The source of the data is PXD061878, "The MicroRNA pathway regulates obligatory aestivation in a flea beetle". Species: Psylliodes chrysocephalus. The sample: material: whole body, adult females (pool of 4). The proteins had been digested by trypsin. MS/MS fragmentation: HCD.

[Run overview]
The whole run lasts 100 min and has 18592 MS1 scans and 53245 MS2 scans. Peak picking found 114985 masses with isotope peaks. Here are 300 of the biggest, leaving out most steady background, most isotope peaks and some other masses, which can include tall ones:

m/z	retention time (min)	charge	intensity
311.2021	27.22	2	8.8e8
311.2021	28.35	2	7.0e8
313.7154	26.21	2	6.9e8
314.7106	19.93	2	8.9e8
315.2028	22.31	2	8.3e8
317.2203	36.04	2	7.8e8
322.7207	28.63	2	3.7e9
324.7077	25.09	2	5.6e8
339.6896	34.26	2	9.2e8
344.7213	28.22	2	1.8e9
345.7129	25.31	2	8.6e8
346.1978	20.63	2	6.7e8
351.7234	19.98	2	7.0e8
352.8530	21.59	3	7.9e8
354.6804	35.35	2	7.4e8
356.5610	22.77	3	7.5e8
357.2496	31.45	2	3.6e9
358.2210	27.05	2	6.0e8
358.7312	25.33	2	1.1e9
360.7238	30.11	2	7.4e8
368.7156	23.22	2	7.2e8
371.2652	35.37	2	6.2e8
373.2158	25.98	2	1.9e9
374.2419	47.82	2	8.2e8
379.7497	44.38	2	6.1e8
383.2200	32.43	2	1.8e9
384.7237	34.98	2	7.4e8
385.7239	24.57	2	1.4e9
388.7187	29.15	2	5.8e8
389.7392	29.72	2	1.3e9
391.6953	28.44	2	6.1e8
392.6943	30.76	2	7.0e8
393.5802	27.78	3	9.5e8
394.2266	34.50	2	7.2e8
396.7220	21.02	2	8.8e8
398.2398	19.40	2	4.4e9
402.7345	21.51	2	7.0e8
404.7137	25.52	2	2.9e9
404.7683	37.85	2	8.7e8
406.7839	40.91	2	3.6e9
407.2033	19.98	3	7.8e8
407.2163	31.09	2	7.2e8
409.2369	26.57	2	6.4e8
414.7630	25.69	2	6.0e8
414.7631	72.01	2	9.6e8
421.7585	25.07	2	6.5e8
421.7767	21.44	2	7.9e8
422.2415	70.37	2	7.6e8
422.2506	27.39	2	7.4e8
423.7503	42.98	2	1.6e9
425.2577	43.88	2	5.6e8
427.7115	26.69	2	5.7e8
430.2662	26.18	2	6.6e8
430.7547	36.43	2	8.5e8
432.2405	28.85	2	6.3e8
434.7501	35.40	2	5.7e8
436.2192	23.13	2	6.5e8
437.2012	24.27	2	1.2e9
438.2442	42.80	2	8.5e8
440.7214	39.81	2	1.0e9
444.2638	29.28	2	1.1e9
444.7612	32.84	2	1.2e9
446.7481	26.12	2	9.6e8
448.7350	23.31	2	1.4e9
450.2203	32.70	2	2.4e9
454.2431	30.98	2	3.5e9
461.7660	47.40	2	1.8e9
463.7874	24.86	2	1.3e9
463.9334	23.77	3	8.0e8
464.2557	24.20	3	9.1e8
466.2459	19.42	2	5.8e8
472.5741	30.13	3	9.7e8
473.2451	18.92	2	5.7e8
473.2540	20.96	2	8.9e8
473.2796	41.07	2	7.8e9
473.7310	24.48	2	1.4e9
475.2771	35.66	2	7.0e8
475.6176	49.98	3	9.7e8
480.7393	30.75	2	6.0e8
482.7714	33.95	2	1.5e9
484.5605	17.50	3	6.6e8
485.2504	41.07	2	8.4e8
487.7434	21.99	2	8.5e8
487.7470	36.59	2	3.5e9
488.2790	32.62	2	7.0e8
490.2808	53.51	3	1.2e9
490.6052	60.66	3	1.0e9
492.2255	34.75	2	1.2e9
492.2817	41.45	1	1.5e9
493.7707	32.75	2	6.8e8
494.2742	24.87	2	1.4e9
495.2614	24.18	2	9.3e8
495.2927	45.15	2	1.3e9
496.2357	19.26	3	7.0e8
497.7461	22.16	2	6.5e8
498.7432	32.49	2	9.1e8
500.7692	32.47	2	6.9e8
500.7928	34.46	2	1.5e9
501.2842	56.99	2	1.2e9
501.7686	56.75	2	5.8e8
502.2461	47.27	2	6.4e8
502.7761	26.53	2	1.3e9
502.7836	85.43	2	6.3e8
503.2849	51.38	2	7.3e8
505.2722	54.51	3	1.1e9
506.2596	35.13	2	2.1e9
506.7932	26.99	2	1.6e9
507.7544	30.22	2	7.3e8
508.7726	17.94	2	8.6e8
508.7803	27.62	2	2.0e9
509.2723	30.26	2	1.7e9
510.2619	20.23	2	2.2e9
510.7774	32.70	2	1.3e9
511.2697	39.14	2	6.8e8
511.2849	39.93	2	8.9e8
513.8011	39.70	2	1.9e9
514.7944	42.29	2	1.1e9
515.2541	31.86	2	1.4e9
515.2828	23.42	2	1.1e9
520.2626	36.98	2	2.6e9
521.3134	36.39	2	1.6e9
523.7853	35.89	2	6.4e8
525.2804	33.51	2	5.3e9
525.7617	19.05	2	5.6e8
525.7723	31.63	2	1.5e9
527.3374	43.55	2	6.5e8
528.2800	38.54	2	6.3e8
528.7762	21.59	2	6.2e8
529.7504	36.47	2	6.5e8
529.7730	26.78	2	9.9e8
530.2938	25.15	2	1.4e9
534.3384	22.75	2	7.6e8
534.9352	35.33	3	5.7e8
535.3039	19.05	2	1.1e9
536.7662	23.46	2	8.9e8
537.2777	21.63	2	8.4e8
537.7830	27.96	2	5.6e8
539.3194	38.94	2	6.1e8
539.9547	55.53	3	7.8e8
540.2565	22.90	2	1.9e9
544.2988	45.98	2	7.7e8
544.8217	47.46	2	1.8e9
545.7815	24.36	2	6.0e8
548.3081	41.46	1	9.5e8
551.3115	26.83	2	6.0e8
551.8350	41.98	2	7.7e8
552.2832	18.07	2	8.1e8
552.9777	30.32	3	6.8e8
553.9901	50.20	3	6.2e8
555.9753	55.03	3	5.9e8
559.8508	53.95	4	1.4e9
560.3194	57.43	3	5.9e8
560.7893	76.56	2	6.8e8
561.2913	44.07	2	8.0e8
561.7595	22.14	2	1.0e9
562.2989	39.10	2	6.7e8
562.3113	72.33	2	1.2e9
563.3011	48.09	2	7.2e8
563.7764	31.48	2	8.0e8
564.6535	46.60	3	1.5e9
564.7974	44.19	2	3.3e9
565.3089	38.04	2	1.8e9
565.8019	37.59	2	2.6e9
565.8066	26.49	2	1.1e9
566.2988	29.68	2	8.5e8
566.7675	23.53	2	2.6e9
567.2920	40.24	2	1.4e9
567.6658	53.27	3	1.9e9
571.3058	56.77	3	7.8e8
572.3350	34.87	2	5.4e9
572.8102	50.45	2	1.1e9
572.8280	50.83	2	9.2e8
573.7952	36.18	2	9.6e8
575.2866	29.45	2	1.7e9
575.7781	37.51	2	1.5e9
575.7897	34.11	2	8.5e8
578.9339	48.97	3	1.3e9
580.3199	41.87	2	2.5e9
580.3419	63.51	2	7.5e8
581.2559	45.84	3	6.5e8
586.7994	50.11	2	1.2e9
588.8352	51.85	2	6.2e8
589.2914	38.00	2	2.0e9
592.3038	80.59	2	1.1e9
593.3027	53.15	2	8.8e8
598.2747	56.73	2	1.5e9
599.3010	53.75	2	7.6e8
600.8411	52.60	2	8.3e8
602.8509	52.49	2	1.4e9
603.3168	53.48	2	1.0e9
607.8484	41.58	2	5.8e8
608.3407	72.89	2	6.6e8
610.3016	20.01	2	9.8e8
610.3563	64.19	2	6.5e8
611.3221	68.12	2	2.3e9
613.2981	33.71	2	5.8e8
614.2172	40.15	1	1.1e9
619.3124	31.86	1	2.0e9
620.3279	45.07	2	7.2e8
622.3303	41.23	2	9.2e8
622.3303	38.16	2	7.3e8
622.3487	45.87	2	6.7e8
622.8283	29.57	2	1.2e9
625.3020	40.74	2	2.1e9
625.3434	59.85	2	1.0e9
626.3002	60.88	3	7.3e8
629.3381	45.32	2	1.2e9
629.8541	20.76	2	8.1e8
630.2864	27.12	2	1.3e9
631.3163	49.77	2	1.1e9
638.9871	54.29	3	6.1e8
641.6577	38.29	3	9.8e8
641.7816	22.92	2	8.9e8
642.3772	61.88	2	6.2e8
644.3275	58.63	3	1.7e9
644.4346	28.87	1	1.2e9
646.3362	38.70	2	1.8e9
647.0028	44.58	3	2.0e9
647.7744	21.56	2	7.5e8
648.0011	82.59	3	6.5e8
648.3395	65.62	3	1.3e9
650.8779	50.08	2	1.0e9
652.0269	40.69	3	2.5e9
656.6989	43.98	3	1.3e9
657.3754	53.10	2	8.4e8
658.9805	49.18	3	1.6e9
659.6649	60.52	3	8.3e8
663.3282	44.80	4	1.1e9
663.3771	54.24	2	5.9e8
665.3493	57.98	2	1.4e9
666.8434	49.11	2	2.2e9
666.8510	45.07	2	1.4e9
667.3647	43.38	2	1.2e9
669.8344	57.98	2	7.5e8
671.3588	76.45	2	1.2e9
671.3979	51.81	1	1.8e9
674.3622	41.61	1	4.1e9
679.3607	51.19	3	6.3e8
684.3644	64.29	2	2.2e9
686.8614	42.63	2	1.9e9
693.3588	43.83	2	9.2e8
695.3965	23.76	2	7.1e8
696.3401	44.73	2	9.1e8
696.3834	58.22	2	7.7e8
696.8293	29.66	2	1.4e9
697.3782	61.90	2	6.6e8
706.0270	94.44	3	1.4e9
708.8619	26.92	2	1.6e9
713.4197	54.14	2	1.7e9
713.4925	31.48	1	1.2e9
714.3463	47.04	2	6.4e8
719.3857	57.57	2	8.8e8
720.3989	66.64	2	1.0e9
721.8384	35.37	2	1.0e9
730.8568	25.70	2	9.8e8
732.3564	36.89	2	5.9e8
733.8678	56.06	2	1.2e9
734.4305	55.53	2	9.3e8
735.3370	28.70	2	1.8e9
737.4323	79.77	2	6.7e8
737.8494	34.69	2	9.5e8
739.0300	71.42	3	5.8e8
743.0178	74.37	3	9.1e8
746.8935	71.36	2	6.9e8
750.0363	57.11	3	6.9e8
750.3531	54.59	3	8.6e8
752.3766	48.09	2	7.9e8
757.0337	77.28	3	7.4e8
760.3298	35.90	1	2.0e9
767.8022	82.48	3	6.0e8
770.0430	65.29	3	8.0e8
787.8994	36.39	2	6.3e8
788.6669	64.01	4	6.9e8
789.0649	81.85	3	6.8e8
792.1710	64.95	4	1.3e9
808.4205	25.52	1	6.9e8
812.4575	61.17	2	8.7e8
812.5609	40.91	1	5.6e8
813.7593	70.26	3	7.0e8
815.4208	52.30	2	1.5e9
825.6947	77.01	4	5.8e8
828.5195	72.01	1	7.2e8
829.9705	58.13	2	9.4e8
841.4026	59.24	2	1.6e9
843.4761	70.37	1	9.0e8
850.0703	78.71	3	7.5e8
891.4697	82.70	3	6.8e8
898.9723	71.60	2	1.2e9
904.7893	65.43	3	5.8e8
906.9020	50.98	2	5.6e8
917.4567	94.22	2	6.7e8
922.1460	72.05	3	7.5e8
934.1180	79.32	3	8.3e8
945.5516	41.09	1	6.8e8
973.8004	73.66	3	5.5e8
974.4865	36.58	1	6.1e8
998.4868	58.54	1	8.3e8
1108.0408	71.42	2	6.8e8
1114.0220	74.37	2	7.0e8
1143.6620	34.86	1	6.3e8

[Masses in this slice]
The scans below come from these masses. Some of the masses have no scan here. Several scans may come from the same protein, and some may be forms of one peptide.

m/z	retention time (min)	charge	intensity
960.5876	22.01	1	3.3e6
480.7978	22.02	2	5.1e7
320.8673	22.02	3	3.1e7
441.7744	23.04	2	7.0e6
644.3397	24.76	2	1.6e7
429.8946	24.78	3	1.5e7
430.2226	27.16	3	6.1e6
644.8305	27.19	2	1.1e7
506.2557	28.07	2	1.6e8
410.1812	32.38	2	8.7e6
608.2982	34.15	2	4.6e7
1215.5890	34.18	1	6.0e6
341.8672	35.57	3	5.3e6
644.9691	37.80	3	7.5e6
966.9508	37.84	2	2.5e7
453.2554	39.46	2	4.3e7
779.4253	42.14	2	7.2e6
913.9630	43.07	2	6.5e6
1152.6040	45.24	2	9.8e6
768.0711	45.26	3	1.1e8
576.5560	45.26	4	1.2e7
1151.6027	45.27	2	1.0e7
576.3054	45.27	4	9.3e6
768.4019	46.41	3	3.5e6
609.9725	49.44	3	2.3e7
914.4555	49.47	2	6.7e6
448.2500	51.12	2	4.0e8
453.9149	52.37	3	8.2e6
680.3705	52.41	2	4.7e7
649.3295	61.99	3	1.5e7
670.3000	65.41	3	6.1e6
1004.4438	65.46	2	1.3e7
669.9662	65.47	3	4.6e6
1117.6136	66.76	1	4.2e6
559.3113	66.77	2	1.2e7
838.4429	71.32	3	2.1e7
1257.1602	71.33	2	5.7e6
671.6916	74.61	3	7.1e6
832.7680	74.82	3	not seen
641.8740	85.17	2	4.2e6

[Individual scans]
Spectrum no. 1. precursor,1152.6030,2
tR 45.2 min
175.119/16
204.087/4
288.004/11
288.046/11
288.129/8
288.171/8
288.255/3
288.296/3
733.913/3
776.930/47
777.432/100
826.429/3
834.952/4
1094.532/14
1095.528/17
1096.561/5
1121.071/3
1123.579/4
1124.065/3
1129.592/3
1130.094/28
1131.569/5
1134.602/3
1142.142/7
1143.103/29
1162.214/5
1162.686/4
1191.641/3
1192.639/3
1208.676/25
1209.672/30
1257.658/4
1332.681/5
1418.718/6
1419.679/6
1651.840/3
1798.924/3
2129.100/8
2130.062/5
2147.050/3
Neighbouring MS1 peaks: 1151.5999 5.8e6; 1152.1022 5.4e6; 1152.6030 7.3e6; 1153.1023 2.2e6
Putative peptide: IAMATFDSTRPPVAAGATGLAQ(+0.98)R at M+1 - 50%; or IAMATFDSTRPPVAAGATGLAQR at M+2 - 10%
Peak labels (best match): 175.119 [y1] | 288.171 [a3] | 733.913 [y15^2+] | 777.432 [y16^2+] | 826.429 [y17-NH3^2+] | 834.952 [y17^2+] | 1094.532 [b10] | 1095.528 [b10 M+1] | 1143.103 [parent-H2O^2+] | 1191.641 [y13-H2O] | 1192.639 [y13-NH3] | 1209.672 [y13] | 1651.840 [y17-NH3] | 1798.924 [y18-NH3] | 2129.100 [b22]

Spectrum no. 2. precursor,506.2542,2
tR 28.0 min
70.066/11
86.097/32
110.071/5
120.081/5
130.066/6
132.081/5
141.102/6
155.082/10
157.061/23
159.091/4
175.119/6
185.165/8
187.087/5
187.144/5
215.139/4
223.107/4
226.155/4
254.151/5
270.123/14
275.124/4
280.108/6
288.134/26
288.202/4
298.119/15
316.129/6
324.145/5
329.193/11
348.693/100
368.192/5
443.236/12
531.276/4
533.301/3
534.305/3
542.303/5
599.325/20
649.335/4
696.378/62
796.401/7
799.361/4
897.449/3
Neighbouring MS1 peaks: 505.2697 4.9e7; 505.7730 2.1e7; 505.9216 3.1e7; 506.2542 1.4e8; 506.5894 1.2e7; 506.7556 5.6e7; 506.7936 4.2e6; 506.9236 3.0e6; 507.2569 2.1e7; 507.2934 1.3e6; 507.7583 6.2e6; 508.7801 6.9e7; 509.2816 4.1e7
Putative peptide: EWPGVNPGR - 99%
Peak labels: 70.066 [imm P] | 155.082 [int. PG] | 159.091 [imm W] | 175.119 [y1] | 254.151 [int. PGV] | 288.134 [a2] | 298.119 [b2-H2O] | 316.129 [b2] | 329.193 [y3] | 348.693 [y7^2+] | 368.192 [int. PGVN] | 443.236 [y4] | 542.303 [y5] | 599.325 [y6] | 696.378 [y7]

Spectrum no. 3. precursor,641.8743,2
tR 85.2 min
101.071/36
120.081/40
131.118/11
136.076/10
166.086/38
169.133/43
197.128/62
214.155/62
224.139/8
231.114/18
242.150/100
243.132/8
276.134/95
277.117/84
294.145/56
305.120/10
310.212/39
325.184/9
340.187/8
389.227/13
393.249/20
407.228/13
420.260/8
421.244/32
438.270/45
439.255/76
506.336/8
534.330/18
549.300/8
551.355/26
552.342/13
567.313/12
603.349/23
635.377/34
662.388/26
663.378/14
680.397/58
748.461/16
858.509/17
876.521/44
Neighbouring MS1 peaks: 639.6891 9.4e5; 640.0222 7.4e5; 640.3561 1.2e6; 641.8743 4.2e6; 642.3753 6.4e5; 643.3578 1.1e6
Putative peptide: QLPVIEPVIQF - 99%
Peak labels: 101.071 [a1] | 120.081 [imm F] | 166.086 [y1] | 169.133 [int. PV-CO] | 197.128 [int. PV] | 214.155 [a2] | 224.139 [b2-H2O] | 242.150 [b2] | 243.132 [int. IE] | 276.134 [y2-H2O] | 277.117 [y2-NH3] | 294.145 [y2] | 310.212 [int. LPV] | 340.187 [int. IEP] | 407.228 [y3] | 420.260 [b4-H2O] | 421.244 [b4-NH3] | 438.270 [b4] | 439.255 [int. PVIE] | 534.330 [b5-NH3] | 551.355 [b5] | 603.349 [y5] | 635.377 [int. PVIEPV] | 662.388 [b6-H2O] | 680.397 [b6] | 858.509 [b8-H2O] | 876.521 [b8]

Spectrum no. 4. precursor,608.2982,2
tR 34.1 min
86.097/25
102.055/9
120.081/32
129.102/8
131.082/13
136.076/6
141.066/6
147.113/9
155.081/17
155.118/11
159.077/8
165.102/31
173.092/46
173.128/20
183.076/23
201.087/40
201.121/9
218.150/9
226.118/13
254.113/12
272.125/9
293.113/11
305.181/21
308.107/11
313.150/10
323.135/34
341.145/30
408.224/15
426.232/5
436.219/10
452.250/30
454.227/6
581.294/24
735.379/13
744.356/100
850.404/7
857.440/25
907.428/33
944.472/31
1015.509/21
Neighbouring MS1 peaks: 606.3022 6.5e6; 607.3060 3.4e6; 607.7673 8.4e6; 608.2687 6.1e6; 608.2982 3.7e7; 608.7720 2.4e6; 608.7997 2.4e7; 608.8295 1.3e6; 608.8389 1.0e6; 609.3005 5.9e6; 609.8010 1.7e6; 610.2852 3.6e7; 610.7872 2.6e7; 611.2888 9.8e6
Putative peptide: EAASIYEFSAK - 99%
Peak labels: 86.097 [imm L/I] | 102.055 [a1] | 120.081 [imm F] | 129.102 [y1-H2O] | 131.082 [int. AS-CO] | 136.076 [imm Y] | 141.066 [int. AS-H2O] | 147.113 [y1] | 159.077 [int. AS] | 173.092 [a2] | 183.076 [b2-H2O] | 201.087 [b2] | 201.121 [y2-NH3] | 218.150 [y2] | 254.113 [b3-H2O] | 272.125 [b3] | 293.113 [int. YE] | 305.181 [y3] | 341.145 [b4-H2O] | 452.250 [y4] | 454.227 [b5-H2O] | 581.294 [y5] | 744.356 [y6] | 857.440 [y7] | 944.472 [y8] | 1015.509 [y9]

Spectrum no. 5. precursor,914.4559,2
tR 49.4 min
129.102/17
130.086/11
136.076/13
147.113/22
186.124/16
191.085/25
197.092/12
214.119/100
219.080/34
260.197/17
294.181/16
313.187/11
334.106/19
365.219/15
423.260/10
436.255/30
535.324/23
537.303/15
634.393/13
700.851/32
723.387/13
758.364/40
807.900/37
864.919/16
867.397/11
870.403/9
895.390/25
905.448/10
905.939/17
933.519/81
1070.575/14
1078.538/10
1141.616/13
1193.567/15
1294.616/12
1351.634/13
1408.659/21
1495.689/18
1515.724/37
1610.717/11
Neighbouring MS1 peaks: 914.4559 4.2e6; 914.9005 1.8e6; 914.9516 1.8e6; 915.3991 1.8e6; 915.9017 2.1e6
Putative peptide: VNVN(+0.98)GSDAHPLWNYLK - 98%
Peak labels: 129.102 [y1-H2O] | 130.086 [y1-NH3] | 136.076 [imm Y] | 147.113 [y1] | 186.124 [a2] | 197.092 [b2-NH3] | 214.119 [b2] | 260.197 [y2] | 313.187 [b3] | 423.260 [y3] | 537.303 [y4] | 700.851 [y12^2+] | 723.387 [y5] | 758.364 [y13^2+] | 807.900 [y14^2+] | 864.919 [y15^2+] | 867.397 [a9] | 895.390 [b9] | 905.448 [parent-H2O^2+] | 905.939 [parent-NH3^2+] | 933.519 [y7] | 1070.575 [y8] | 1141.616 [y9] | 1515.724 [y13]

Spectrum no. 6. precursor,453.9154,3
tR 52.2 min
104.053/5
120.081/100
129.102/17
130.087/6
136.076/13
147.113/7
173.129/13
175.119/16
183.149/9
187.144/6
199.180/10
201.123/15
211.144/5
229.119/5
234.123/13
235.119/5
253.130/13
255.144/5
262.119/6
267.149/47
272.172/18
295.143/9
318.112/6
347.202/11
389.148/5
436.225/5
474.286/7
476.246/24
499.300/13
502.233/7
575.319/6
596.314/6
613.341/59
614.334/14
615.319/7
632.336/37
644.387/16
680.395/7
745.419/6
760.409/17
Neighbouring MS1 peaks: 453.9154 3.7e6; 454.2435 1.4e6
Putative peptide: LLADMAIGVETAR - 99%
Peak labels: 104.053 [imm M] | 175.119 [y1] | 199.180 [a2] | 318.112 [int. ADM] | 347.202 [y3] | 389.148 [int. ADMA] | 476.246 [y4] | 575.319 [y5] | 615.319 [b6] | 632.336 [y6] | 745.419 [y7]

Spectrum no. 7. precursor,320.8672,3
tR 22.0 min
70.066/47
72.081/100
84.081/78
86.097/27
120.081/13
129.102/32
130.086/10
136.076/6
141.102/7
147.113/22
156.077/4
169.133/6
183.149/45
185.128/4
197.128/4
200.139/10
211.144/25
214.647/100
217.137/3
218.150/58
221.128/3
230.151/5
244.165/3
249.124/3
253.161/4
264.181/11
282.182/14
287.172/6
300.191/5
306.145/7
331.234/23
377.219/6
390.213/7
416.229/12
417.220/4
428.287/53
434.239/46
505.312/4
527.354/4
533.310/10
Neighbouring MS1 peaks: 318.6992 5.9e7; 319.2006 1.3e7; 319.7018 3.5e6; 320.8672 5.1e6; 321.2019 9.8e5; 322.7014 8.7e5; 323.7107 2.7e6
Putative peptide: KTFGVPIAK - 99%
Peak labels: 70.066 [imm P] | 72.081 [imm V] | 84.081 [imm K-NH3] | 86.097 [imm L/I] | 120.081 [imm F] | 129.102 [y1-H2O] | 130.086 [y1-NH3] | 147.113 [y1] | 169.133 [int. VP-CO] | 183.149 [int. PI-CO] | 185.128 [int. IA] | 197.128 [int. VP] | 200.139 [y2-H2O] | 211.144 [int. PI] | 214.647 [y4^2+] | 218.150 [y2] | 221.128 [int. TF-CO] | 230.151 [b2] | 249.124 [int. TF] | 264.181 [y5^2+] | 282.182 [int. PIA] | 306.145 [int. TFG] | 331.234 [y3] | 377.219 [b3] | 416.229 [b4-H2O] | 428.287 [y4] | 434.239 [b4] | 505.312 [a5] | 527.354 [y5] | 533.310 [b5]

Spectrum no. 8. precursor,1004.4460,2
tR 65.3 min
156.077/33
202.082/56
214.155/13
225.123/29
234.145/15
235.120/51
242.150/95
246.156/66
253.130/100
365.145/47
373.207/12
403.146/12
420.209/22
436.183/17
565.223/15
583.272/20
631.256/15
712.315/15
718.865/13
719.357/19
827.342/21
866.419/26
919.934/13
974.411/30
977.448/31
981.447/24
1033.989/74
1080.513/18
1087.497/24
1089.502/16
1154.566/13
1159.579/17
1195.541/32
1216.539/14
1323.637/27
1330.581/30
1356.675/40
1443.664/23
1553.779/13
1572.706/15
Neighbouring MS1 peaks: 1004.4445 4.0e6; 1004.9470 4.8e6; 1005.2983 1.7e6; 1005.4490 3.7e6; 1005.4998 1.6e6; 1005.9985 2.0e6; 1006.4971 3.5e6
Putative peptide: SNYAELNELFDEYGESK - 99%
Peak labels: 202.082 [b2] | 234.145 [y2] | 365.145 [b3] | 420.209 [y4] | 436.183 [b4] | 565.223 [b5] | 583.272 [y5] | 712.315 [y6] | 827.342 [y7] | 974.411 [y8] | 1087.497 [y9] | 1216.539 [y10] | 1330.581 [y11] | 1443.664 [y12] | 1572.706 [y13]

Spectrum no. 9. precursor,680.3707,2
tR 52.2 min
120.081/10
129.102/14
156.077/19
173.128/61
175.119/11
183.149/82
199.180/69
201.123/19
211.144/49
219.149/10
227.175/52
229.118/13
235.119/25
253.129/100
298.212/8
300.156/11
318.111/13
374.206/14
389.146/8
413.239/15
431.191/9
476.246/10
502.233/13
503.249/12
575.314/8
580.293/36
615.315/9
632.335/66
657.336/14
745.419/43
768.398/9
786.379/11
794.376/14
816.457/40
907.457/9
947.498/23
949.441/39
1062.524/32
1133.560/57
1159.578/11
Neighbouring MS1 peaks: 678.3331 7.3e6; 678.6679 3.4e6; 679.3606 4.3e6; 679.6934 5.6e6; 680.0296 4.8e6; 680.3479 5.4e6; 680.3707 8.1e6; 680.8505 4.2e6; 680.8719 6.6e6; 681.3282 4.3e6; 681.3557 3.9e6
The same neutral mass as scan 6, at another charge and at about the same time. Recurring here: scan 6's b6, y1, y4, y5, y6 and y7.
Putative peptide: LLADMAIGVETAR - 99%
Peak labels: 175.119 [y1] | 199.180 [a2] | 201.123 [int. VE-CO] | 227.175 [b2] | 229.118 [int. VE] | 298.212 [b3] | 300.156 [int. LAD] | 318.111 [int. ADM] | 389.146 [int. ADMA] | 413.239 [b4] | 476.246 [y4] | 575.314 [y5] | 615.315 [b6] | 632.335 [y6] | 745.419 [y7] | 816.457 [y8] | 947.498 [y9] | 1062.524 [y10] | 1133.560 [y11]

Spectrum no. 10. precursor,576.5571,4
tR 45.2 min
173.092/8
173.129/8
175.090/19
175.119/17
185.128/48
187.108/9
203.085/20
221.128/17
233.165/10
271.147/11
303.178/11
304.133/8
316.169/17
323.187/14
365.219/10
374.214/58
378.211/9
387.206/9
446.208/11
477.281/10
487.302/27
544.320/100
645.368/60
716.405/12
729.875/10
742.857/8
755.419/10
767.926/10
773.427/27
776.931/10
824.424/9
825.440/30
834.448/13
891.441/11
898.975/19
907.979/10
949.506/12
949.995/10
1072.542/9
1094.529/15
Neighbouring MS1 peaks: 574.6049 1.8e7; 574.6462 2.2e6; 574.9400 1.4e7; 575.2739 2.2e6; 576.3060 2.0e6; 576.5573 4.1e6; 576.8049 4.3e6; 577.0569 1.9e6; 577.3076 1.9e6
Putative peptide: IAMATFDSTRPPVAAGATGLAQR at M+1 - 99%
Peak labels: 173.092 [int. AT] | 175.090 [int. AM-CO] | 175.119 [y1] | 185.128 [b2] | 203.085 [int. AM] | 303.178 [y2] | 304.133 [int. MAT] | 316.169 [b3] | 323.187 [y6^2+] | 365.219 [int. PPVA] | 374.214 [y3] | 378.211 [y8-H2O^2+] | 387.206 [b4] | 487.302 [y4] | 544.320 [y5] | 645.368 [y6] | 716.405 [y7] | 729.875 [b14^2+] | 755.419 [y8-H2O] | 767.926 [y16-H2O^2+] | 773.427 [y8] | 776.931 [y16^2+] | 825.440 [y17-H2O^2+] | 834.448 [y17^2+] | 898.975 [y18-H2O^2+] | 907.979 [y18^2+] | 949.506 [y19-H2O^2+] | 949.995 [y19-NH3^2+] | 1094.529 [b10]

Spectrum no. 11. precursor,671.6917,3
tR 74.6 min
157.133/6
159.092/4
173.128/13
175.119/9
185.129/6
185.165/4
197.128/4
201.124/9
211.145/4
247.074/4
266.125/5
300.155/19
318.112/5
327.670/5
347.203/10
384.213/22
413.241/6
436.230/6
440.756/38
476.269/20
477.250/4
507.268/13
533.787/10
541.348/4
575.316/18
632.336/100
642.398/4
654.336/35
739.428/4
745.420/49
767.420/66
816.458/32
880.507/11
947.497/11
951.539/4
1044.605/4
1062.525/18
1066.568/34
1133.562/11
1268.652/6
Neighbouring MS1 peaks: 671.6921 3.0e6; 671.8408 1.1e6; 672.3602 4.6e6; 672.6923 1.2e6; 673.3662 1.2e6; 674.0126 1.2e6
Relative to scan 9, the neutral mass is about 653.33 Da heavier. The peaks in common include scan 9's y1, y5, y6, y7, y8, y9, y10 and y11. Moved by the same mass: scan 9's b2 to 880.507 (b8 here), b3 to 951.539 (b9 here), b4 to 1066.568 (b10 here), b6 to 1268.652 (b12 here).
Putative peptide: HQAVAFLLADMAIGVETAR - 99%
Peak labels: 157.133 [int. LA-CO] | 175.119 [y1] | 185.129 [int. LA] | 247.074 [int. DM] | 266.125 [b2] | 300.155 [int. LAD] | 318.112 [int. ADM] | 327.670 [b6^2+] | 347.203 [y3] | 384.213 [b7^2+] | 413.241 [int. LLAD] | 436.230 [b4] | 440.756 [b8^2+] | 507.268 [b5] | 533.787 [b10^2+] | 575.316 [y5] | 632.336 [y6] | 654.336 [b6] | 739.428 [a7] | 745.420 [y7] | 767.420 [b7] | 816.458 [y8] | 880.507 [b8] | 947.497 [y9] | 951.539 [b9] | 1062.525 [y10] | 1066.568 [b10] | 1133.562 [y11] | 1268.652 [b12]

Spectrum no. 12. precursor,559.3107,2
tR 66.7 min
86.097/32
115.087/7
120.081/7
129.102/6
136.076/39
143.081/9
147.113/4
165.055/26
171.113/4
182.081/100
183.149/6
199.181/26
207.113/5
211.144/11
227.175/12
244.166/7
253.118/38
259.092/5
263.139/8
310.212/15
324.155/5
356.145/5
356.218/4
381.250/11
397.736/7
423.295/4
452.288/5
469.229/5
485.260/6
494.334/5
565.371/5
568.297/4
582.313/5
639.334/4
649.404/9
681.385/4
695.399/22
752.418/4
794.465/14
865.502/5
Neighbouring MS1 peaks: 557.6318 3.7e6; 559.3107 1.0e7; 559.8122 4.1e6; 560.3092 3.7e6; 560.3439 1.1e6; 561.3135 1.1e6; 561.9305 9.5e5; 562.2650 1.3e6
Putative peptide: LIEEPLVAAY - 99%
Peak labels: 86.097 [imm L/I] | 115.087 [int. AA-CO] | 136.076 [imm Y] | 143.081 [int. AA] | 171.113 [int. VA] | 182.081 [y1] | 183.149 [int. PL-CO] | 199.181 [a2] | 211.144 [int. PL] | 227.175 [b2] | 253.118 [y2] | 259.092 [int. EE] | 310.212 [int. PLV] | 324.155 [y3] | 356.145 [int. EEP] | 356.218 [b3] | 381.250 [int. PLVA] | 452.288 [int. PLVAA] | 469.229 [int. IEEP] | 485.260 [b4] | 582.313 [b5] | 695.399 [b6] | 794.465 [b7] | 865.502 [b8]

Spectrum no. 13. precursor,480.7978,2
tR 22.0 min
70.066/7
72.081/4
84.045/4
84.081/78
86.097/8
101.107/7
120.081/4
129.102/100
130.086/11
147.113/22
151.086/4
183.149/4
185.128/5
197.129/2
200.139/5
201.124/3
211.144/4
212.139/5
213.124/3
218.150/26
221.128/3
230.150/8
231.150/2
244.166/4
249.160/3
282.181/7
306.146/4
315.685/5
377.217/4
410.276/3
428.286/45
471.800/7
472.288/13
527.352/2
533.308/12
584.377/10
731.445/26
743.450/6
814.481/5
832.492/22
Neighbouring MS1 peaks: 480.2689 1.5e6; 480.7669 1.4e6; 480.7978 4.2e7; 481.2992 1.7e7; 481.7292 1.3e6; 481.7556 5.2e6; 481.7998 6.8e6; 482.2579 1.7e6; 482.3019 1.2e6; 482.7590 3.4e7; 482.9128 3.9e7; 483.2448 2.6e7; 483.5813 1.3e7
Same neutral mass as scan 7, at another charge and at about the same time. The peaks in common include that scan's b2, b3, b5, y1, y2, y4 and y5.
Putative peptide: KTFGVPIAK - 99%
Peak labels: 70.066 [imm P] | 72.081 [imm V] | 84.081 [imm K-NH3] | 86.097 [imm L/I] | 101.107 [a1] | 120.081 [imm F] | 129.102 [y1-H2O] | 130.086 [y1-NH3] | 147.113 [y1] | 183.149 [int. PI-CO] | 185.128 [int. IA] | 197.129 [int. VP] | 200.139 [y2-H2O] | 201.124 [y2-NH3] | 211.144 [int. PI] | 212.139 [b2-H2O] | 213.124 [b2-NH3] | 218.150 [y2] | 230.150 [b2] | 282.181 [int. PIA] | 306.146 [int. TFG] | 315.685 [b6^2+] | 377.217 [b3] | 410.276 [y4-H2O] | 428.286 [y4] | 472.288 [parent-NH3^2+] | 527.352 [y5] | 533.308 [b5] | 584.377 [y6] | 731.445 [y7] | 743.450 [b7] | 814.481 [b8] | 832.492 [y8]

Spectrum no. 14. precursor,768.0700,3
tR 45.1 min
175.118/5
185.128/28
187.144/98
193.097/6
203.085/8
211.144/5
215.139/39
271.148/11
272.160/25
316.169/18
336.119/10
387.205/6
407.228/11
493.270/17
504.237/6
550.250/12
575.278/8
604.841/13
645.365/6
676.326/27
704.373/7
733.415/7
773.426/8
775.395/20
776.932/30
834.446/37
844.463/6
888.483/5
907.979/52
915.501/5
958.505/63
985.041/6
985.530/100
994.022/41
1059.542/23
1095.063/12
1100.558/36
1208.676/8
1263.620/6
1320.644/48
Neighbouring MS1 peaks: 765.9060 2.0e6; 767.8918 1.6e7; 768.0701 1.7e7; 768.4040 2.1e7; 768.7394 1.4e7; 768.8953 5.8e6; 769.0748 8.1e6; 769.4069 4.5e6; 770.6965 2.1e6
Putative peptide: IAMATFDSTRPPVAAGATGLAQR - 99%
Peak labels: 175.118 [y1] | 185.128 [b2] | 203.085 [int. AM] | 272.160 [int. TGL] | 316.169 [b3] | 387.205 [b4] | 604.841 [y13^2+] | 645.365 [y6] | 733.415 [y15^2+] | 773.426 [y8] | 776.932 [y16^2+] | 834.446 [y17^2+] | 844.463 [y9] | 907.979 [y18^2+] | 915.501 [y10] | 958.505 [y19^2+] | 994.022 [y20^2+] | 1059.542 [y21^2+] | 1095.063 [y22^2+] | 1208.676 [y13]

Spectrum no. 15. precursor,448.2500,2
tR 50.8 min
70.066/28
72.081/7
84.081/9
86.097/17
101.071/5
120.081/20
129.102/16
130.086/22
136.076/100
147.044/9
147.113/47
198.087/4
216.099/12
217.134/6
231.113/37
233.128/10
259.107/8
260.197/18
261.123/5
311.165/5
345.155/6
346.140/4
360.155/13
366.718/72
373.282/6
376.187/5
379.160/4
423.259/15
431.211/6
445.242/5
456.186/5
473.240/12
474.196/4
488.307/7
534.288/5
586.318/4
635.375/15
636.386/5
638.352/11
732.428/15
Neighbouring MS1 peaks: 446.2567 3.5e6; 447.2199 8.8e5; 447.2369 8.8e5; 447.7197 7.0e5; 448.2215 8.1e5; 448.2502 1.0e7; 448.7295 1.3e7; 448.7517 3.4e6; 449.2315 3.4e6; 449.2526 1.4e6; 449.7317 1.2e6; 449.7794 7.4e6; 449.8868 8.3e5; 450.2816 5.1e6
Putative peptide: YPFDILK - 99%
Peak labels: 70.066 [imm P] | 84.081 [imm K-NH3] | 86.097 [imm L/I] | 120.081 [imm F] | 129.102 [y1-H2O] | 130.086 [y1-NH3] | 136.076 [imm Y] | 147.113 [y1] | 233.128 [a2] | 260.197 [y2] | 261.123 [b2] | 360.155 [int. PFD] | 366.718 [y6^2+] | 373.282 [y3] | 376.187 [int. FDI] | 473.240 [int. PFDI] | 488.307 [y4] | 635.375 [y5] | 732.428 [y6]

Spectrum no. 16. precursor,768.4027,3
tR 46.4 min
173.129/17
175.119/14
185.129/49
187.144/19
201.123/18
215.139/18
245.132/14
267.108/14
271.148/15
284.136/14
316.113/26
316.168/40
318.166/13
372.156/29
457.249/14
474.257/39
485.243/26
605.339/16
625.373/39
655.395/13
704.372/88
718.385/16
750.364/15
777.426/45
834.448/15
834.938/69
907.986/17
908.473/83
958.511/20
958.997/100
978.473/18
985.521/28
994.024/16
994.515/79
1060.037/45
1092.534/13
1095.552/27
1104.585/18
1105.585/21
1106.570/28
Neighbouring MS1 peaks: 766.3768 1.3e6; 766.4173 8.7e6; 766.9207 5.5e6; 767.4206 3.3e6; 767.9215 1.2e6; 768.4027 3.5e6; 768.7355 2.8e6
Against scan 14, this peptide measures about 1.00 Da heavier. Recurring here: that scan's b2, b3 and y1. Shifted by that mass, divided by the ion's charge: that scan's y13^2+ to 605.339, y16^2+ to 777.426, y17^2+ to 834.938, y19^2+ to 958.997, y20^2+ to 994.515.
Putative peptide: IAMATFDSTRPPVAAGATGLAQ(+0.98)R - 75%
Peak labels: 175.119 [y1] | 185.129 [b2] | 316.168 [b3] | 605.339 [y13^2+] | 777.426 [y16^2+] | 834.938 [y17^2+] | 958.997 [y19^2+] | 985.521 [y20-H2O^2+] | 994.515 [y20^2+] | 1060.037 [y21^2+] | 1095.552 [y22^2+]

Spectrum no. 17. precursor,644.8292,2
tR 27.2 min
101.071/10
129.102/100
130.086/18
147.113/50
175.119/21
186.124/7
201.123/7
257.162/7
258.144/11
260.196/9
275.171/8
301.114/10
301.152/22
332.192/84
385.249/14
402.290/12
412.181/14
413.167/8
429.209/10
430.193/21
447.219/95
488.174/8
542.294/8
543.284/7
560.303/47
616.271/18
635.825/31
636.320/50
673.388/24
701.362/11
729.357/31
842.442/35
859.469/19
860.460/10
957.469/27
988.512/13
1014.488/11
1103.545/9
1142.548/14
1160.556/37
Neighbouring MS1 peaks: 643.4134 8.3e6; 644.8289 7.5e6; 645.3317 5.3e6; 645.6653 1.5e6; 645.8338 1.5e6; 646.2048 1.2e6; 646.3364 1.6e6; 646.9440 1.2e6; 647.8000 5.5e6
Putative peptide: KGDEWILN(+0.98)GQK - 99%
Peak labels: 101.071 [imm Q] | 129.102 [y1-H2O] | 130.086 [y1-NH3] | 147.113 [y1] | 186.124 [b2] | 257.162 [y2-H2O] | 258.144 [y2-NH3] | 275.171 [y2] | 301.114 [int. N(+0.98)GQ] | 301.152 [b3] | 332.192 [y3] | 412.181 [b4-H2O] | 413.167 [b4-NH3] | 429.209 [y4-H2O] | 430.193 [b4] | 447.219 [y4] | 488.174 [int. GDEW] | 542.294 [int. EWIL] | 560.303 [y5] | 616.271 [b5] | 635.825 [parent-H2O^2+] | 636.320 [parent-NH3^2+] | 673.388 [y6] | 701.362 [a6] | 729.357 [b6] | 842.442 [b7] | 859.469 [y7] | 957.469 [b8] | 988.512 [y8] | 1014.488 [b9] | 1103.545 [y9] | 1142.548 [b10] | 1160.556 [y10]

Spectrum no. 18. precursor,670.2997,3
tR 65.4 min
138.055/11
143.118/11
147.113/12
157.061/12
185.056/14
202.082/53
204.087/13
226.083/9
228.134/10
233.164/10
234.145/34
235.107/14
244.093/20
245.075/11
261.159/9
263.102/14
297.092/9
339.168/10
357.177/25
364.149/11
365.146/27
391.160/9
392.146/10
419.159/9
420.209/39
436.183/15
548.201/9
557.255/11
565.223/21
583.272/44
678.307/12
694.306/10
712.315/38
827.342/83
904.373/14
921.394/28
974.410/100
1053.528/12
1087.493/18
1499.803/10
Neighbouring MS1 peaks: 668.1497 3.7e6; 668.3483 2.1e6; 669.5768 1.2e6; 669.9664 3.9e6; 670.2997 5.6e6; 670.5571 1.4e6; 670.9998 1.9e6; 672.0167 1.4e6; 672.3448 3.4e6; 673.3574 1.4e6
Putative peptide: SNYAELNELFDEYGESK at M+1 - 99%
Peak labels: 147.113 [y1] | 185.056 [b2-NH3] | 202.082 [b2] | 226.083 [int. NE-H2O] | 228.134 [int. LN] | 233.164 [int. LF-CO] | 234.145 [y2] | 235.107 [int. YA] | 244.093 [int. NE] | 245.075 [int. DE] | 261.159 [int. LF] | 263.102 [int. FD] | 339.168 [int. ELN-H2O] | 357.177 [int. ELN] | 364.149 [int. YAE] | 365.146 [b3] | 392.146 [int. FDE] | 419.159 [b4-NH3] | 420.209 [y4] | 436.183 [b4] | 548.201 [b5-NH3] | 565.223 [b5] | 583.272 [y5] | 678.307 [b6] | 694.306 [y6-H2O] | 712.315 [y6] | 827.342 [y7] | 904.373 [b8-NH3] | 921.394 [b8] | 974.410 [y8] | 1087.493 [y9]

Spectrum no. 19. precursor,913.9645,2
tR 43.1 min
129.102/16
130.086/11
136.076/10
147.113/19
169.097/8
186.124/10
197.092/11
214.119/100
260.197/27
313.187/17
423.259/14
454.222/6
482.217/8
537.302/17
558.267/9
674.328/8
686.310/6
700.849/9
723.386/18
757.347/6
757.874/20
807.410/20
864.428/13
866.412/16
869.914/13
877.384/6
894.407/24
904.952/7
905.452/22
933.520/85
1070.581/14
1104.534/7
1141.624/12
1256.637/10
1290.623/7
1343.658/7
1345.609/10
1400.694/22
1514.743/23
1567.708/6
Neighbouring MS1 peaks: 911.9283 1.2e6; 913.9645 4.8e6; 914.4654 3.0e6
Relative to scan 5, the neutral mass is about 0.98 Da lighter. Shared peaks include scan 5's y2, y3, y4, y5, y7, y8, y9 and y12^2+. Moved by the same mass, divided by the ion's charge: scan 5's b9 to 894.407, y13 to 1514.743, y13^2+ to 757.874, y14^2+ to 807.410, y15^2+ to 864.428.
Putative peptide: VNVNGSDAHPLWNYLK - 99%
Peak labels: 129.102 [y1-H2O] | 130.086 [y1-NH3] | 136.076 [imm Y] | 147.113 [y1] | 186.124 [a2] | 197.092 [b2-NH3] | 214.119 [b2] | 260.197 [y2] | 313.187 [b3] | 423.259 [y3] | 537.302 [y4] | 674.328 [int. PLWNY] | 686.310 [b7] | 700.849 [y12^2+] | 723.386 [y5] | 757.347 [b8] | 757.874 [y13^2+] | 807.410 [y14^2+] | 864.428 [y15^2+] | 866.412 [a9] | 877.384 [b9-NH3] | 894.407 [b9] | 904.952 [parent-H2O^2+] | 905.452 [parent-NH3^2+] | 933.520 [y7] | 1070.581 [y8] | 1104.534 [b11] | 1141.624 [y9] | 1256.637 [y10] | 1290.623 [b12] | 1400.694 [y12] | 1514.743 [y13]

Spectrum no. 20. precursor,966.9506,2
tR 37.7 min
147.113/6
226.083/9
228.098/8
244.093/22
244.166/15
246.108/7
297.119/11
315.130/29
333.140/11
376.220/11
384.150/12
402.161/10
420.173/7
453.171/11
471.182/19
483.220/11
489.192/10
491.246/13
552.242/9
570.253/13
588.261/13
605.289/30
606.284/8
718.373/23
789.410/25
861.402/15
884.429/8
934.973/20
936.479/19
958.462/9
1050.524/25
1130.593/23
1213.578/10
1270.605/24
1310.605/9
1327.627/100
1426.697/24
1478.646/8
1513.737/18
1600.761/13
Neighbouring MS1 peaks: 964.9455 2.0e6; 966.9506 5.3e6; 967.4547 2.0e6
Putative peptide: SSSASSVGGYNFALNDTQK - 99%
Peak labels: 147.113 [y1] | 228.098 [int. SSA-H2O] | 244.093 [b3-H2O] | 246.108 [int. SSA] | 315.130 [b4-H2O] | 333.140 [b4] | 376.220 [y3] | 402.161 [b5-H2O] | 420.173 [b5] | 489.192 [b6-H2O] | 491.246 [y4] | 588.261 [b7-H2O] | 605.289 [y5] | 718.373 [y6] | 789.410 [y7] | 936.479 [y8] | 1050.524 [y9] | 1213.578 [y10] | 1270.605 [y11] | 1310.605 [b14-H2O] | 1327.627 [y12] | 1426.697 [y13] | 1513.737 [y14] | 1600.761 [y15]

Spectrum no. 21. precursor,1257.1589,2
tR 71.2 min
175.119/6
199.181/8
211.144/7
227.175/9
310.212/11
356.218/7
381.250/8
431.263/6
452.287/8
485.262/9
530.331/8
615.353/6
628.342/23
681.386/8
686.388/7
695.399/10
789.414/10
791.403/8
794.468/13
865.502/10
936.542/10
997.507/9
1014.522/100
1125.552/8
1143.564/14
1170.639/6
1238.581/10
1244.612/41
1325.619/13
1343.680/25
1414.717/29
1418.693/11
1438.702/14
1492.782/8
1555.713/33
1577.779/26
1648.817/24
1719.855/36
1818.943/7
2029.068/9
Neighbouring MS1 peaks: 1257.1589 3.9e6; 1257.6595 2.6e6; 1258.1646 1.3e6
Against scan 12, the neutral mass is about 1395.70 Da heavier. The peaks in common include scan 12's b2, b3, b4, b6, b7 and b8. Moved by the same mass: that scan's y1 to 1577.779 (y16 here), y2 to 1648.817 (y17 here), y3 to 1719.855 (y18 here).
Putative peptide: LIEEPLVAAYAVTEPGAGSDVNGLK - 99%
Peak labels: 199.181 [a2] | 211.144 [int. PL] | 227.175 [b2] | 310.212 [int. PLV] | 356.218 [b3] | 381.250 [int. PLVA] | 431.263 [y4] | 452.287 [int. PLVAA] | 485.262 [b4] | 530.331 [y5] | 615.353 [int. PLVAAY] | 695.399 [b6] | 789.414 [y8] | 794.468 [b7] | 865.502 [b8] | 936.542 [b9] | 1014.522 [y11] | 1125.552 [y12-H2O] | 1143.564 [y12] | 1170.639 [b11] | 1244.612 [y13] | 1343.680 [y14] | 1414.717 [y15] | 1577.779 [y16] | 1648.817 [y17] | 1719.855 [y18] | 2029.068 [y21]

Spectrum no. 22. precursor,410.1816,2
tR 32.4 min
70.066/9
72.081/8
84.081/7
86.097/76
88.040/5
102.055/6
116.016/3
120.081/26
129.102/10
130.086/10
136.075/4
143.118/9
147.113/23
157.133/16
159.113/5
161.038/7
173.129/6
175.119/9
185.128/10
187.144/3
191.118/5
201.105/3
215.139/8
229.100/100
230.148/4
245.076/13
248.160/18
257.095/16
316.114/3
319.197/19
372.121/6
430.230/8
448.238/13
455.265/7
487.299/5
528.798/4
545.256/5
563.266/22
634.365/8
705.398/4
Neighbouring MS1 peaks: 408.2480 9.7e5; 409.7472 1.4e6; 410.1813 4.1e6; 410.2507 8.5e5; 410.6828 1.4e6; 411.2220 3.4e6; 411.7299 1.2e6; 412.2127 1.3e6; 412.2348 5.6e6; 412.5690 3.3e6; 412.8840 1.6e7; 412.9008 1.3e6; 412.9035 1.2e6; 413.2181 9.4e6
Putative peptide: C(+39.99)LDEATK - 75%
Peak labels: 84.081 [imm K-NH3] | 86.097 [imm L/I] | 88.040 [imm D] | 102.055 [imm E] | 116.016 [a1] | 129.102 [y1-H2O] | 130.086 [y1-NH3] | 147.113 [y1] | 229.100 [a2] | 230.148 [y2-H2O] | 245.076 [int. DE] | 248.160 [y2] | 257.095 [b2] | 316.114 [int. DEA] | 319.197 [y3] | 372.121 [b3] | 430.230 [y4-H2O] | 448.238 [y4] | 545.256 [y5-H2O] | 563.266 [y5]

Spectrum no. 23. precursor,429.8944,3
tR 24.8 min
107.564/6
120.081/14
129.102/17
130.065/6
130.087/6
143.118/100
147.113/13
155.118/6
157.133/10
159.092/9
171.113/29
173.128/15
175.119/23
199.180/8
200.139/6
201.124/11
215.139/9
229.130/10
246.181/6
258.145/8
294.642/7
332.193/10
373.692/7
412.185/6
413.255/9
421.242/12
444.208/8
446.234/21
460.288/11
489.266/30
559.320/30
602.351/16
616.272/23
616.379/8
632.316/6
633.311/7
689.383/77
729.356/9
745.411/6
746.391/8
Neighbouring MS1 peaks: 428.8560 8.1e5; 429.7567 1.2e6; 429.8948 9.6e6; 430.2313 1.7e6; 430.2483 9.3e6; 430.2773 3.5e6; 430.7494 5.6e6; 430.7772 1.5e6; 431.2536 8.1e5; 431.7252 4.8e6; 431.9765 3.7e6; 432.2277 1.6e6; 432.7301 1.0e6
Against scan 17, this peptide measures about 0.98 Da lighter. Shared peaks include that scan's b5, b6, y1 and y3. Moved by the same mass: scan 17's y4 to 446.234, y5 to 559.320.
Putative peptide: KGDEWILNGQK - 99%
Peak labels: 129.102 [y1-H2O] | 130.087 [y1-NH3] | 147.113 [y1] | 159.092 [imm W] | 258.145 [y2-NH3] | 332.193 [y3] | 412.185 [b4-H2O] | 413.255 [int. WIL] | 446.234 [y4] | 559.320 [y5] | 616.272 [b5] | 729.356 [b6]

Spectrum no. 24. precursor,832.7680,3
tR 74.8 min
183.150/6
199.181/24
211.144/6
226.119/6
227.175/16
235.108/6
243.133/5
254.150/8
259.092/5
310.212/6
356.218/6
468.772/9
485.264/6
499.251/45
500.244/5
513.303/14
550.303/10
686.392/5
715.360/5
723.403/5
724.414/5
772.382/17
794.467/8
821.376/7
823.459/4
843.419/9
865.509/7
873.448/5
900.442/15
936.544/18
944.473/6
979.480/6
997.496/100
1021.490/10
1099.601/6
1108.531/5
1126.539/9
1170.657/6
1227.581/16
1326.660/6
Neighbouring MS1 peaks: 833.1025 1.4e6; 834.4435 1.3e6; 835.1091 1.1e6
Against scan 21, the neutral mass is about 17.02 Da lighter. The peaks in common include scan 21's b2, b3, b4, b7, b8, b9 and b11. Moved by the same mass: that scan's y5 to 513.303, y8 to 772.382, y11 to 997.496, y12 to 1126.539, y13 to 1227.581.
Putative peptide: LIEEPLVAAYAVTEPGAGSDVN(-17.03)GLK - 70%
Peak labels: 183.150 [int. PL-CO] | 199.181 [a2] | 211.144 [int. PL] | 226.119 [int. PGA] | 227.175 [b2] | 235.108 [int. AY] | 243.133 [int. IE] | 259.092 [int. EE] | 310.212 [int. PLV] | 356.218 [b3] | 485.264 [b4] | 499.251 [y11^2+] | 513.303 [y5] | 715.360 [y7] | 772.382 [y8] | 794.467 [b7] | 843.419 [y9] | 865.509 [b8] | 900.442 [y10] | 936.544 [b9] | 979.480 [y11-H2O] | 997.496 [y11] | 1099.601 [b10] | 1108.531 [y12-H2O] | 1126.539 [y12] | 1170.657 [b11] | 1227.581 [y13] | 1326.660 [y14]

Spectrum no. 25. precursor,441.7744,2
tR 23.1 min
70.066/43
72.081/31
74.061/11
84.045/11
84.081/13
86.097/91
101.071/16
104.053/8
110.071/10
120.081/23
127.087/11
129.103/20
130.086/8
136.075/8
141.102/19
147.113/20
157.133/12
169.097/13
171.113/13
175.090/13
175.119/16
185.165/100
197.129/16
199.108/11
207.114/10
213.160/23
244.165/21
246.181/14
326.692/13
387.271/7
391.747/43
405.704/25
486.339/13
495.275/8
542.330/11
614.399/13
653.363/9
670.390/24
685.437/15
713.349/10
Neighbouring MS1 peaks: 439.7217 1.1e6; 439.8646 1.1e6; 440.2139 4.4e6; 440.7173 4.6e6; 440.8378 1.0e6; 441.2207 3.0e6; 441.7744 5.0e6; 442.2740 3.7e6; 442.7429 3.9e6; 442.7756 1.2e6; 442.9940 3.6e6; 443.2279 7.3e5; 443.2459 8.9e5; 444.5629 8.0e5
Putative peptide: LVQLNAPK - 98%
Peak labels: 70.066 [imm P] | 72.081 [imm V] | 84.045 [imm Q-NH3] | 84.081 [imm K-NH3] | 86.097 [imm L/I] | 101.071 [imm Q] | 129.103 [y1-H2O] | 130.086 [y1-NH3] | 141.102 [int. AP-CO] | 147.113 [y1] | 169.097 [int. AP] | 185.165 [a2] | 213.160 [b2] | 244.165 [y2] | 542.330 [y5] | 653.363 [y6-NH3] | 670.390 [y6]

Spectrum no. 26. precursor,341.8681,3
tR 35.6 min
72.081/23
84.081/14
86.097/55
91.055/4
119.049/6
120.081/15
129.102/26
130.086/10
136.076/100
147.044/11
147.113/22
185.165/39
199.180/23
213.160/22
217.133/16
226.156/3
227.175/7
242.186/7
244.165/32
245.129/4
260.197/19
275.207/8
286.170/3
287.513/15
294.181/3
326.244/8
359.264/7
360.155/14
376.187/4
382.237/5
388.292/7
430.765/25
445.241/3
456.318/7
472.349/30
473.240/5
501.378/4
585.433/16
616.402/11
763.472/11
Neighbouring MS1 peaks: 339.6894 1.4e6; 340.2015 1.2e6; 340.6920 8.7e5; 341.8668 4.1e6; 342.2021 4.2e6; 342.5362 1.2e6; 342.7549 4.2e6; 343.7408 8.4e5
Against scan 15, this peptide measures about 128.10 Da heavier. Shared peaks include scan 15's y1. Moved by the same mass, divided by the ion's charge: scan 15's y2 to 388.292 (y3 here), y3 to 501.378 (y4 here), y4 to 616.402 (y5 here), y5 to 763.472 (y6 here), y6^2+ to 430.765 (y7^2+ here).
Putative peptide: YPFDILKK - 99%
Peak labels: 84.081 [imm K-NH3] | 86.097 [imm L/I] | 120.081 [imm F] | 129.102 [y1-H2O] | 130.086 [y1-NH3] | 136.076 [imm Y] | 147.113 [y1] | 199.180 [int. IL-CO] | 217.133 [int. PF-CO] | 227.175 [int. IL] | 242.186 [int. LK] | 245.129 [int. PF] | 275.207 [y2] | 287.513 [y7^3+] | 360.155 [int. PFD] | 376.187 [int. FDI] | 382.237 [y6^2+] | 388.292 [y3] | 430.765 [y7^2+] | 473.240 [int. PFDI] | 501.378 [y4] | 616.402 [y5] | 763.472 [y6]

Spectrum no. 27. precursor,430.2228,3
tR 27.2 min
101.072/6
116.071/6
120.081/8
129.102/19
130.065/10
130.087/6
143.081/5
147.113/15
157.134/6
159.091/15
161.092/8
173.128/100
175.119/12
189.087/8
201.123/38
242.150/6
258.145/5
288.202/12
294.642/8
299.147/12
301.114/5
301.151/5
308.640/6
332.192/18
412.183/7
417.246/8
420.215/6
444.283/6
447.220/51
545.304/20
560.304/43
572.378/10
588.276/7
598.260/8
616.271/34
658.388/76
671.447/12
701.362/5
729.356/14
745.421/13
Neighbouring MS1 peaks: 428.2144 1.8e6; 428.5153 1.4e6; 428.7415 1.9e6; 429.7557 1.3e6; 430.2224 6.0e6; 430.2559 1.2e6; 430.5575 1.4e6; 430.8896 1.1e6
The same neutral mass as scan 17, in a different charge state and at about the same time. The peaks in common include scan 17's b3, b5, b6, y1, y3, y4 and y5.
Putative peptide: KGDEWILN(+0.98)GQK - 99%
Peak labels: 101.072 [imm Q] | 129.102 [y1-H2O] | 130.087 [y1-NH3] | 147.113 [y1] | 159.091 [imm W] | 258.145 [y2-NH3] | 301.114 [int. N(+0.98)GQ] | 301.151 [b3] | 308.640 [b5^2+] | 332.192 [y3] | 412.183 [b4-H2O] | 447.220 [y4] | 560.304 [y5] | 588.276 [a5] | 598.260 [b5-H2O] | 616.271 [b5] | 701.362 [a6] | 729.356 [b6]

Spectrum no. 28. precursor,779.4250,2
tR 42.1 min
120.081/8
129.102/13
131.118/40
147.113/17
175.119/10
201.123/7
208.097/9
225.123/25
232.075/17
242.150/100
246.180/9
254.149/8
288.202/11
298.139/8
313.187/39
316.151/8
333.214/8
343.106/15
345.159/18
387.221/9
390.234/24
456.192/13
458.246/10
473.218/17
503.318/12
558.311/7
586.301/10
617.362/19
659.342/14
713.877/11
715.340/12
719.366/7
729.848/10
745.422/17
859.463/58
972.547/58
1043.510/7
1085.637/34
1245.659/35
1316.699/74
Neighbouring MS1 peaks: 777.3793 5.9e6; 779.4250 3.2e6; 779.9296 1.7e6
Putative peptide: LQAC(+57.02)LLNQNLGSVK - 99%
Peak labels: 129.102 [y1-H2O] | 147.113 [y1] | 225.123 [b2-NH3] | 232.075 [int. AC(+57.02)] | 242.150 [b2] | 246.180 [y2] | 313.187 [b3] | 333.214 [y3] | 345.159 [int. AC(+57.02)L] | 390.234 [y4] | 456.192 [b4-NH3] | 458.246 [int. AC(+57.02)LL] | 473.218 [b4] | 503.318 [y5] | 586.301 [b5] | 617.362 [y6] | 713.877 [y13-H2O^2+] | 745.422 [y7] | 859.463 [y8] | 972.547 [y9] | 1085.637 [y10] | 1245.659 [y11] | 1316.699 [y12]

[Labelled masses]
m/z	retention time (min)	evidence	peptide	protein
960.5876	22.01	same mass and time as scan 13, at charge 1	KTFGVPIAK	Medium-chain specific acyl-CoA dehydrogenase, mitochondrial (A0A9P0G9H5)
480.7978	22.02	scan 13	KTFGVPIAK	Medium-chain specific acyl-CoA dehydrogenase, mitochondrial (A0A9P0G9H5)
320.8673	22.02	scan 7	KTFGVPIAK	Medium-chain specific acyl-CoA dehydrogenase, mitochondrial (A0A9P0G9H5)
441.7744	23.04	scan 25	LVQLNAPK	GILT-like protein 1 (A0A9P0GFZ3)
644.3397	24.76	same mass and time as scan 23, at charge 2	KGDEWILNGQK	Medium-chain specific acyl-CoA dehydrogenase, mitochondrial (A0A9P0G9H5)
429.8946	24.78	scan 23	KGDEWILNGQK	Medium-chain specific acyl-CoA dehydrogenase, mitochondrial (A0A9P0G9H5)
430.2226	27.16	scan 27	KGDEWILN(+0.98)GQK	Medium-chain specific acyl-CoA dehydrogenase, mitochondrial (A0A9P0G9H5)
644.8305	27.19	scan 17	KGDEWILN(+0.98)GQK	Medium-chain specific acyl-CoA dehydrogenase, mitochondrial (A0A9P0G9H5)
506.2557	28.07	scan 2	EWPGVNPGR	Medium-chain specific acyl-CoA dehydrogenase, mitochondrial (A0A9P0G9H5)
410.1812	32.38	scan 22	C(+39.99)LDEATK (uncertain)	Medium-chain specific acyl-CoA dehydrogenase, mitochondrial (A0A9P0G9H5), if the peptide is right
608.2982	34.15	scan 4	EAASIYEFSAK	Glutathione peroxidase (A0A9P0CJH2)
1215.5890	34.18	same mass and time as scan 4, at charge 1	EAASIYEFSAK	Glutathione peroxidase (A0A9P0CJH2)
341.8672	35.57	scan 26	YPFDILKK	Medium-chain specific acyl-CoA dehydrogenase, mitochondrial (A0A9P0G9H5)
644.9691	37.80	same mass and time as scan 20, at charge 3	SSSASSVGGYNFALNDTQK	Medium-chain specific acyl-CoA dehydrogenase, mitochondrial (A0A9P0G9H5)
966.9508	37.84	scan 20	SSSASSVGGYNFALNDTQK	Medium-chain specific acyl-CoA dehydrogenase, mitochondrial (A0A9P0G9H5)
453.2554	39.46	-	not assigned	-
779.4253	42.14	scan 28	LQAC(+57.02)LLNQNLGSVK	GILT-like protein 1 (A0A9P0GFZ3)
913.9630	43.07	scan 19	VNVNGSDAHPLWNYLK	Glutathione peroxidase (A0A9P0CJH2)
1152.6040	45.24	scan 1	IAMATFDSTRPPVAAGATGLAQ(+0.98)R at M+1 (only a guess)	Medium-chain specific acyl-CoA dehydrogenase, mitochondrial (A0A9P0G9H5), if the peptide is right
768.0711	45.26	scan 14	IAMATFDSTRPPVAAGATGLAQR	Medium-chain specific acyl-CoA dehydrogenase, mitochondrial (A0A9P0G9H5)
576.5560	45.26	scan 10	IAMATFDSTRPPVAAGATGLAQR at M+1	Medium-chain specific acyl-CoA dehydrogenase, mitochondrial (A0A9P0G9H5)
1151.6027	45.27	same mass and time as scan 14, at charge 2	IAMATFDSTRPPVAAGATGLAQR	Medium-chain specific acyl-CoA dehydrogenase, mitochondrial (A0A9P0G9H5)
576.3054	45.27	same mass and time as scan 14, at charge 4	IAMATFDSTRPPVAAGATGLAQR	Medium-chain specific acyl-CoA dehydrogenase, mitochondrial (A0A9P0G9H5)
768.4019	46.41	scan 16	IAMATFDSTRPPVAAGATGLAQ(+0.98)R (uncertain)	Medium-chain specific acyl-CoA dehydrogenase, mitochondrial (A0A9P0G9H5), if the peptide is right
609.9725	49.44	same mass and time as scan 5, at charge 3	VNVN(+0.98)GSDAHPLWNYLK	Glutathione peroxidase (A0A9P0CJH2)
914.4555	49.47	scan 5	VNVN(+0.98)GSDAHPLWNYLK	Glutathione peroxidase (A0A9P0CJH2)
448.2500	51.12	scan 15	YPFDILK	Medium-chain specific acyl-CoA dehydrogenase, mitochondrial (A0A9P0G9H5)
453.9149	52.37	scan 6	LLADMAIGVETAR	Medium-chain specific acyl-CoA dehydrogenase, mitochondrial (A0A9P0G9H5)
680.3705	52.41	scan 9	LLADMAIGVETAR	Medium-chain specific acyl-CoA dehydrogenase, mitochondrial (A0A9P0G9H5)
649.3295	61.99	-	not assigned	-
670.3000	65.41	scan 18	SNYAELNELFDEYGESK at M+1	Glutathione peroxidase (A0A9P0CJH2)
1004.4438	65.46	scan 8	SNYAELNELFDEYGESK	Glutathione peroxidase (A0A9P0CJH2)
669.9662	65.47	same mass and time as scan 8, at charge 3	SNYAELNELFDEYGESK	Glutathione peroxidase (A0A9P0CJH2)
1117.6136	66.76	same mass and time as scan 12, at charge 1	LIEEPLVAAY	Medium-chain specific acyl-CoA dehydrogenase, mitochondrial (A0A9P0G9H5)
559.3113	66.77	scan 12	LIEEPLVAAY	Medium-chain specific acyl-CoA dehydrogenase, mitochondrial (A0A9P0G9H5)
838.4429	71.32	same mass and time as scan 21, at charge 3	LIEEPLVAAYAVTEPGAGSDVNGLK	Medium-chain specific acyl-CoA dehydrogenase, mitochondrial (A0A9P0G9H5)
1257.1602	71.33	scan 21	LIEEPLVAAYAVTEPGAGSDVNGLK	Medium-chain specific acyl-CoA dehydrogenase, mitochondrial (A0A9P0G9H5)
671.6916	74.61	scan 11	HQAVAFLLADMAIGVETAR	Medium-chain specific acyl-CoA dehydrogenase, mitochondrial (A0A9P0G9H5)
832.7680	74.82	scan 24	LIEEPLVAAYAVTEPGAGSDVN(-17.03)GLK (uncertain)	Medium-chain specific acyl-CoA dehydrogenase, mitochondrial (A0A9P0G9H5), if the peptide is right
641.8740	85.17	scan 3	QLPVIEPVIQF	GILT-like protein 1 (A0A9P0GFZ3)

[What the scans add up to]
- Scans 2, 6, 7, 9, 10, 11, 12, 13, 14, 15, 17, 20, 21, 23, 26 and 27: 11 peptides of Medium-chain specific acyl-CoA dehydrogenase, mitochondrial (PSYICH_LOCUS7886, A0A9P0G9H5). These scans cover residues 26-44, 71-78, 147-171, 177-187, 225-233, 270-292 and 305-332 of its 421 residues. Scans 1, 16, 22 and 24 may belong here too.
- Scans 3, 25 and 28: 3 peptides of GILT-like protein 1 (PSYICH_LOCUS10345, A0A9P0GFZ3). These scans cover residues 100-113, 206-213 and 219-229 of its 229 residues.
- Scans 4, 5, 8, 18 and 19: 3 peptides of Glutathione peroxidase (PSYICH_LOCUS2351, A0A9P0CJH2). These scans cover residues 38-48, 79-95 and 135-150 of its 197 residues.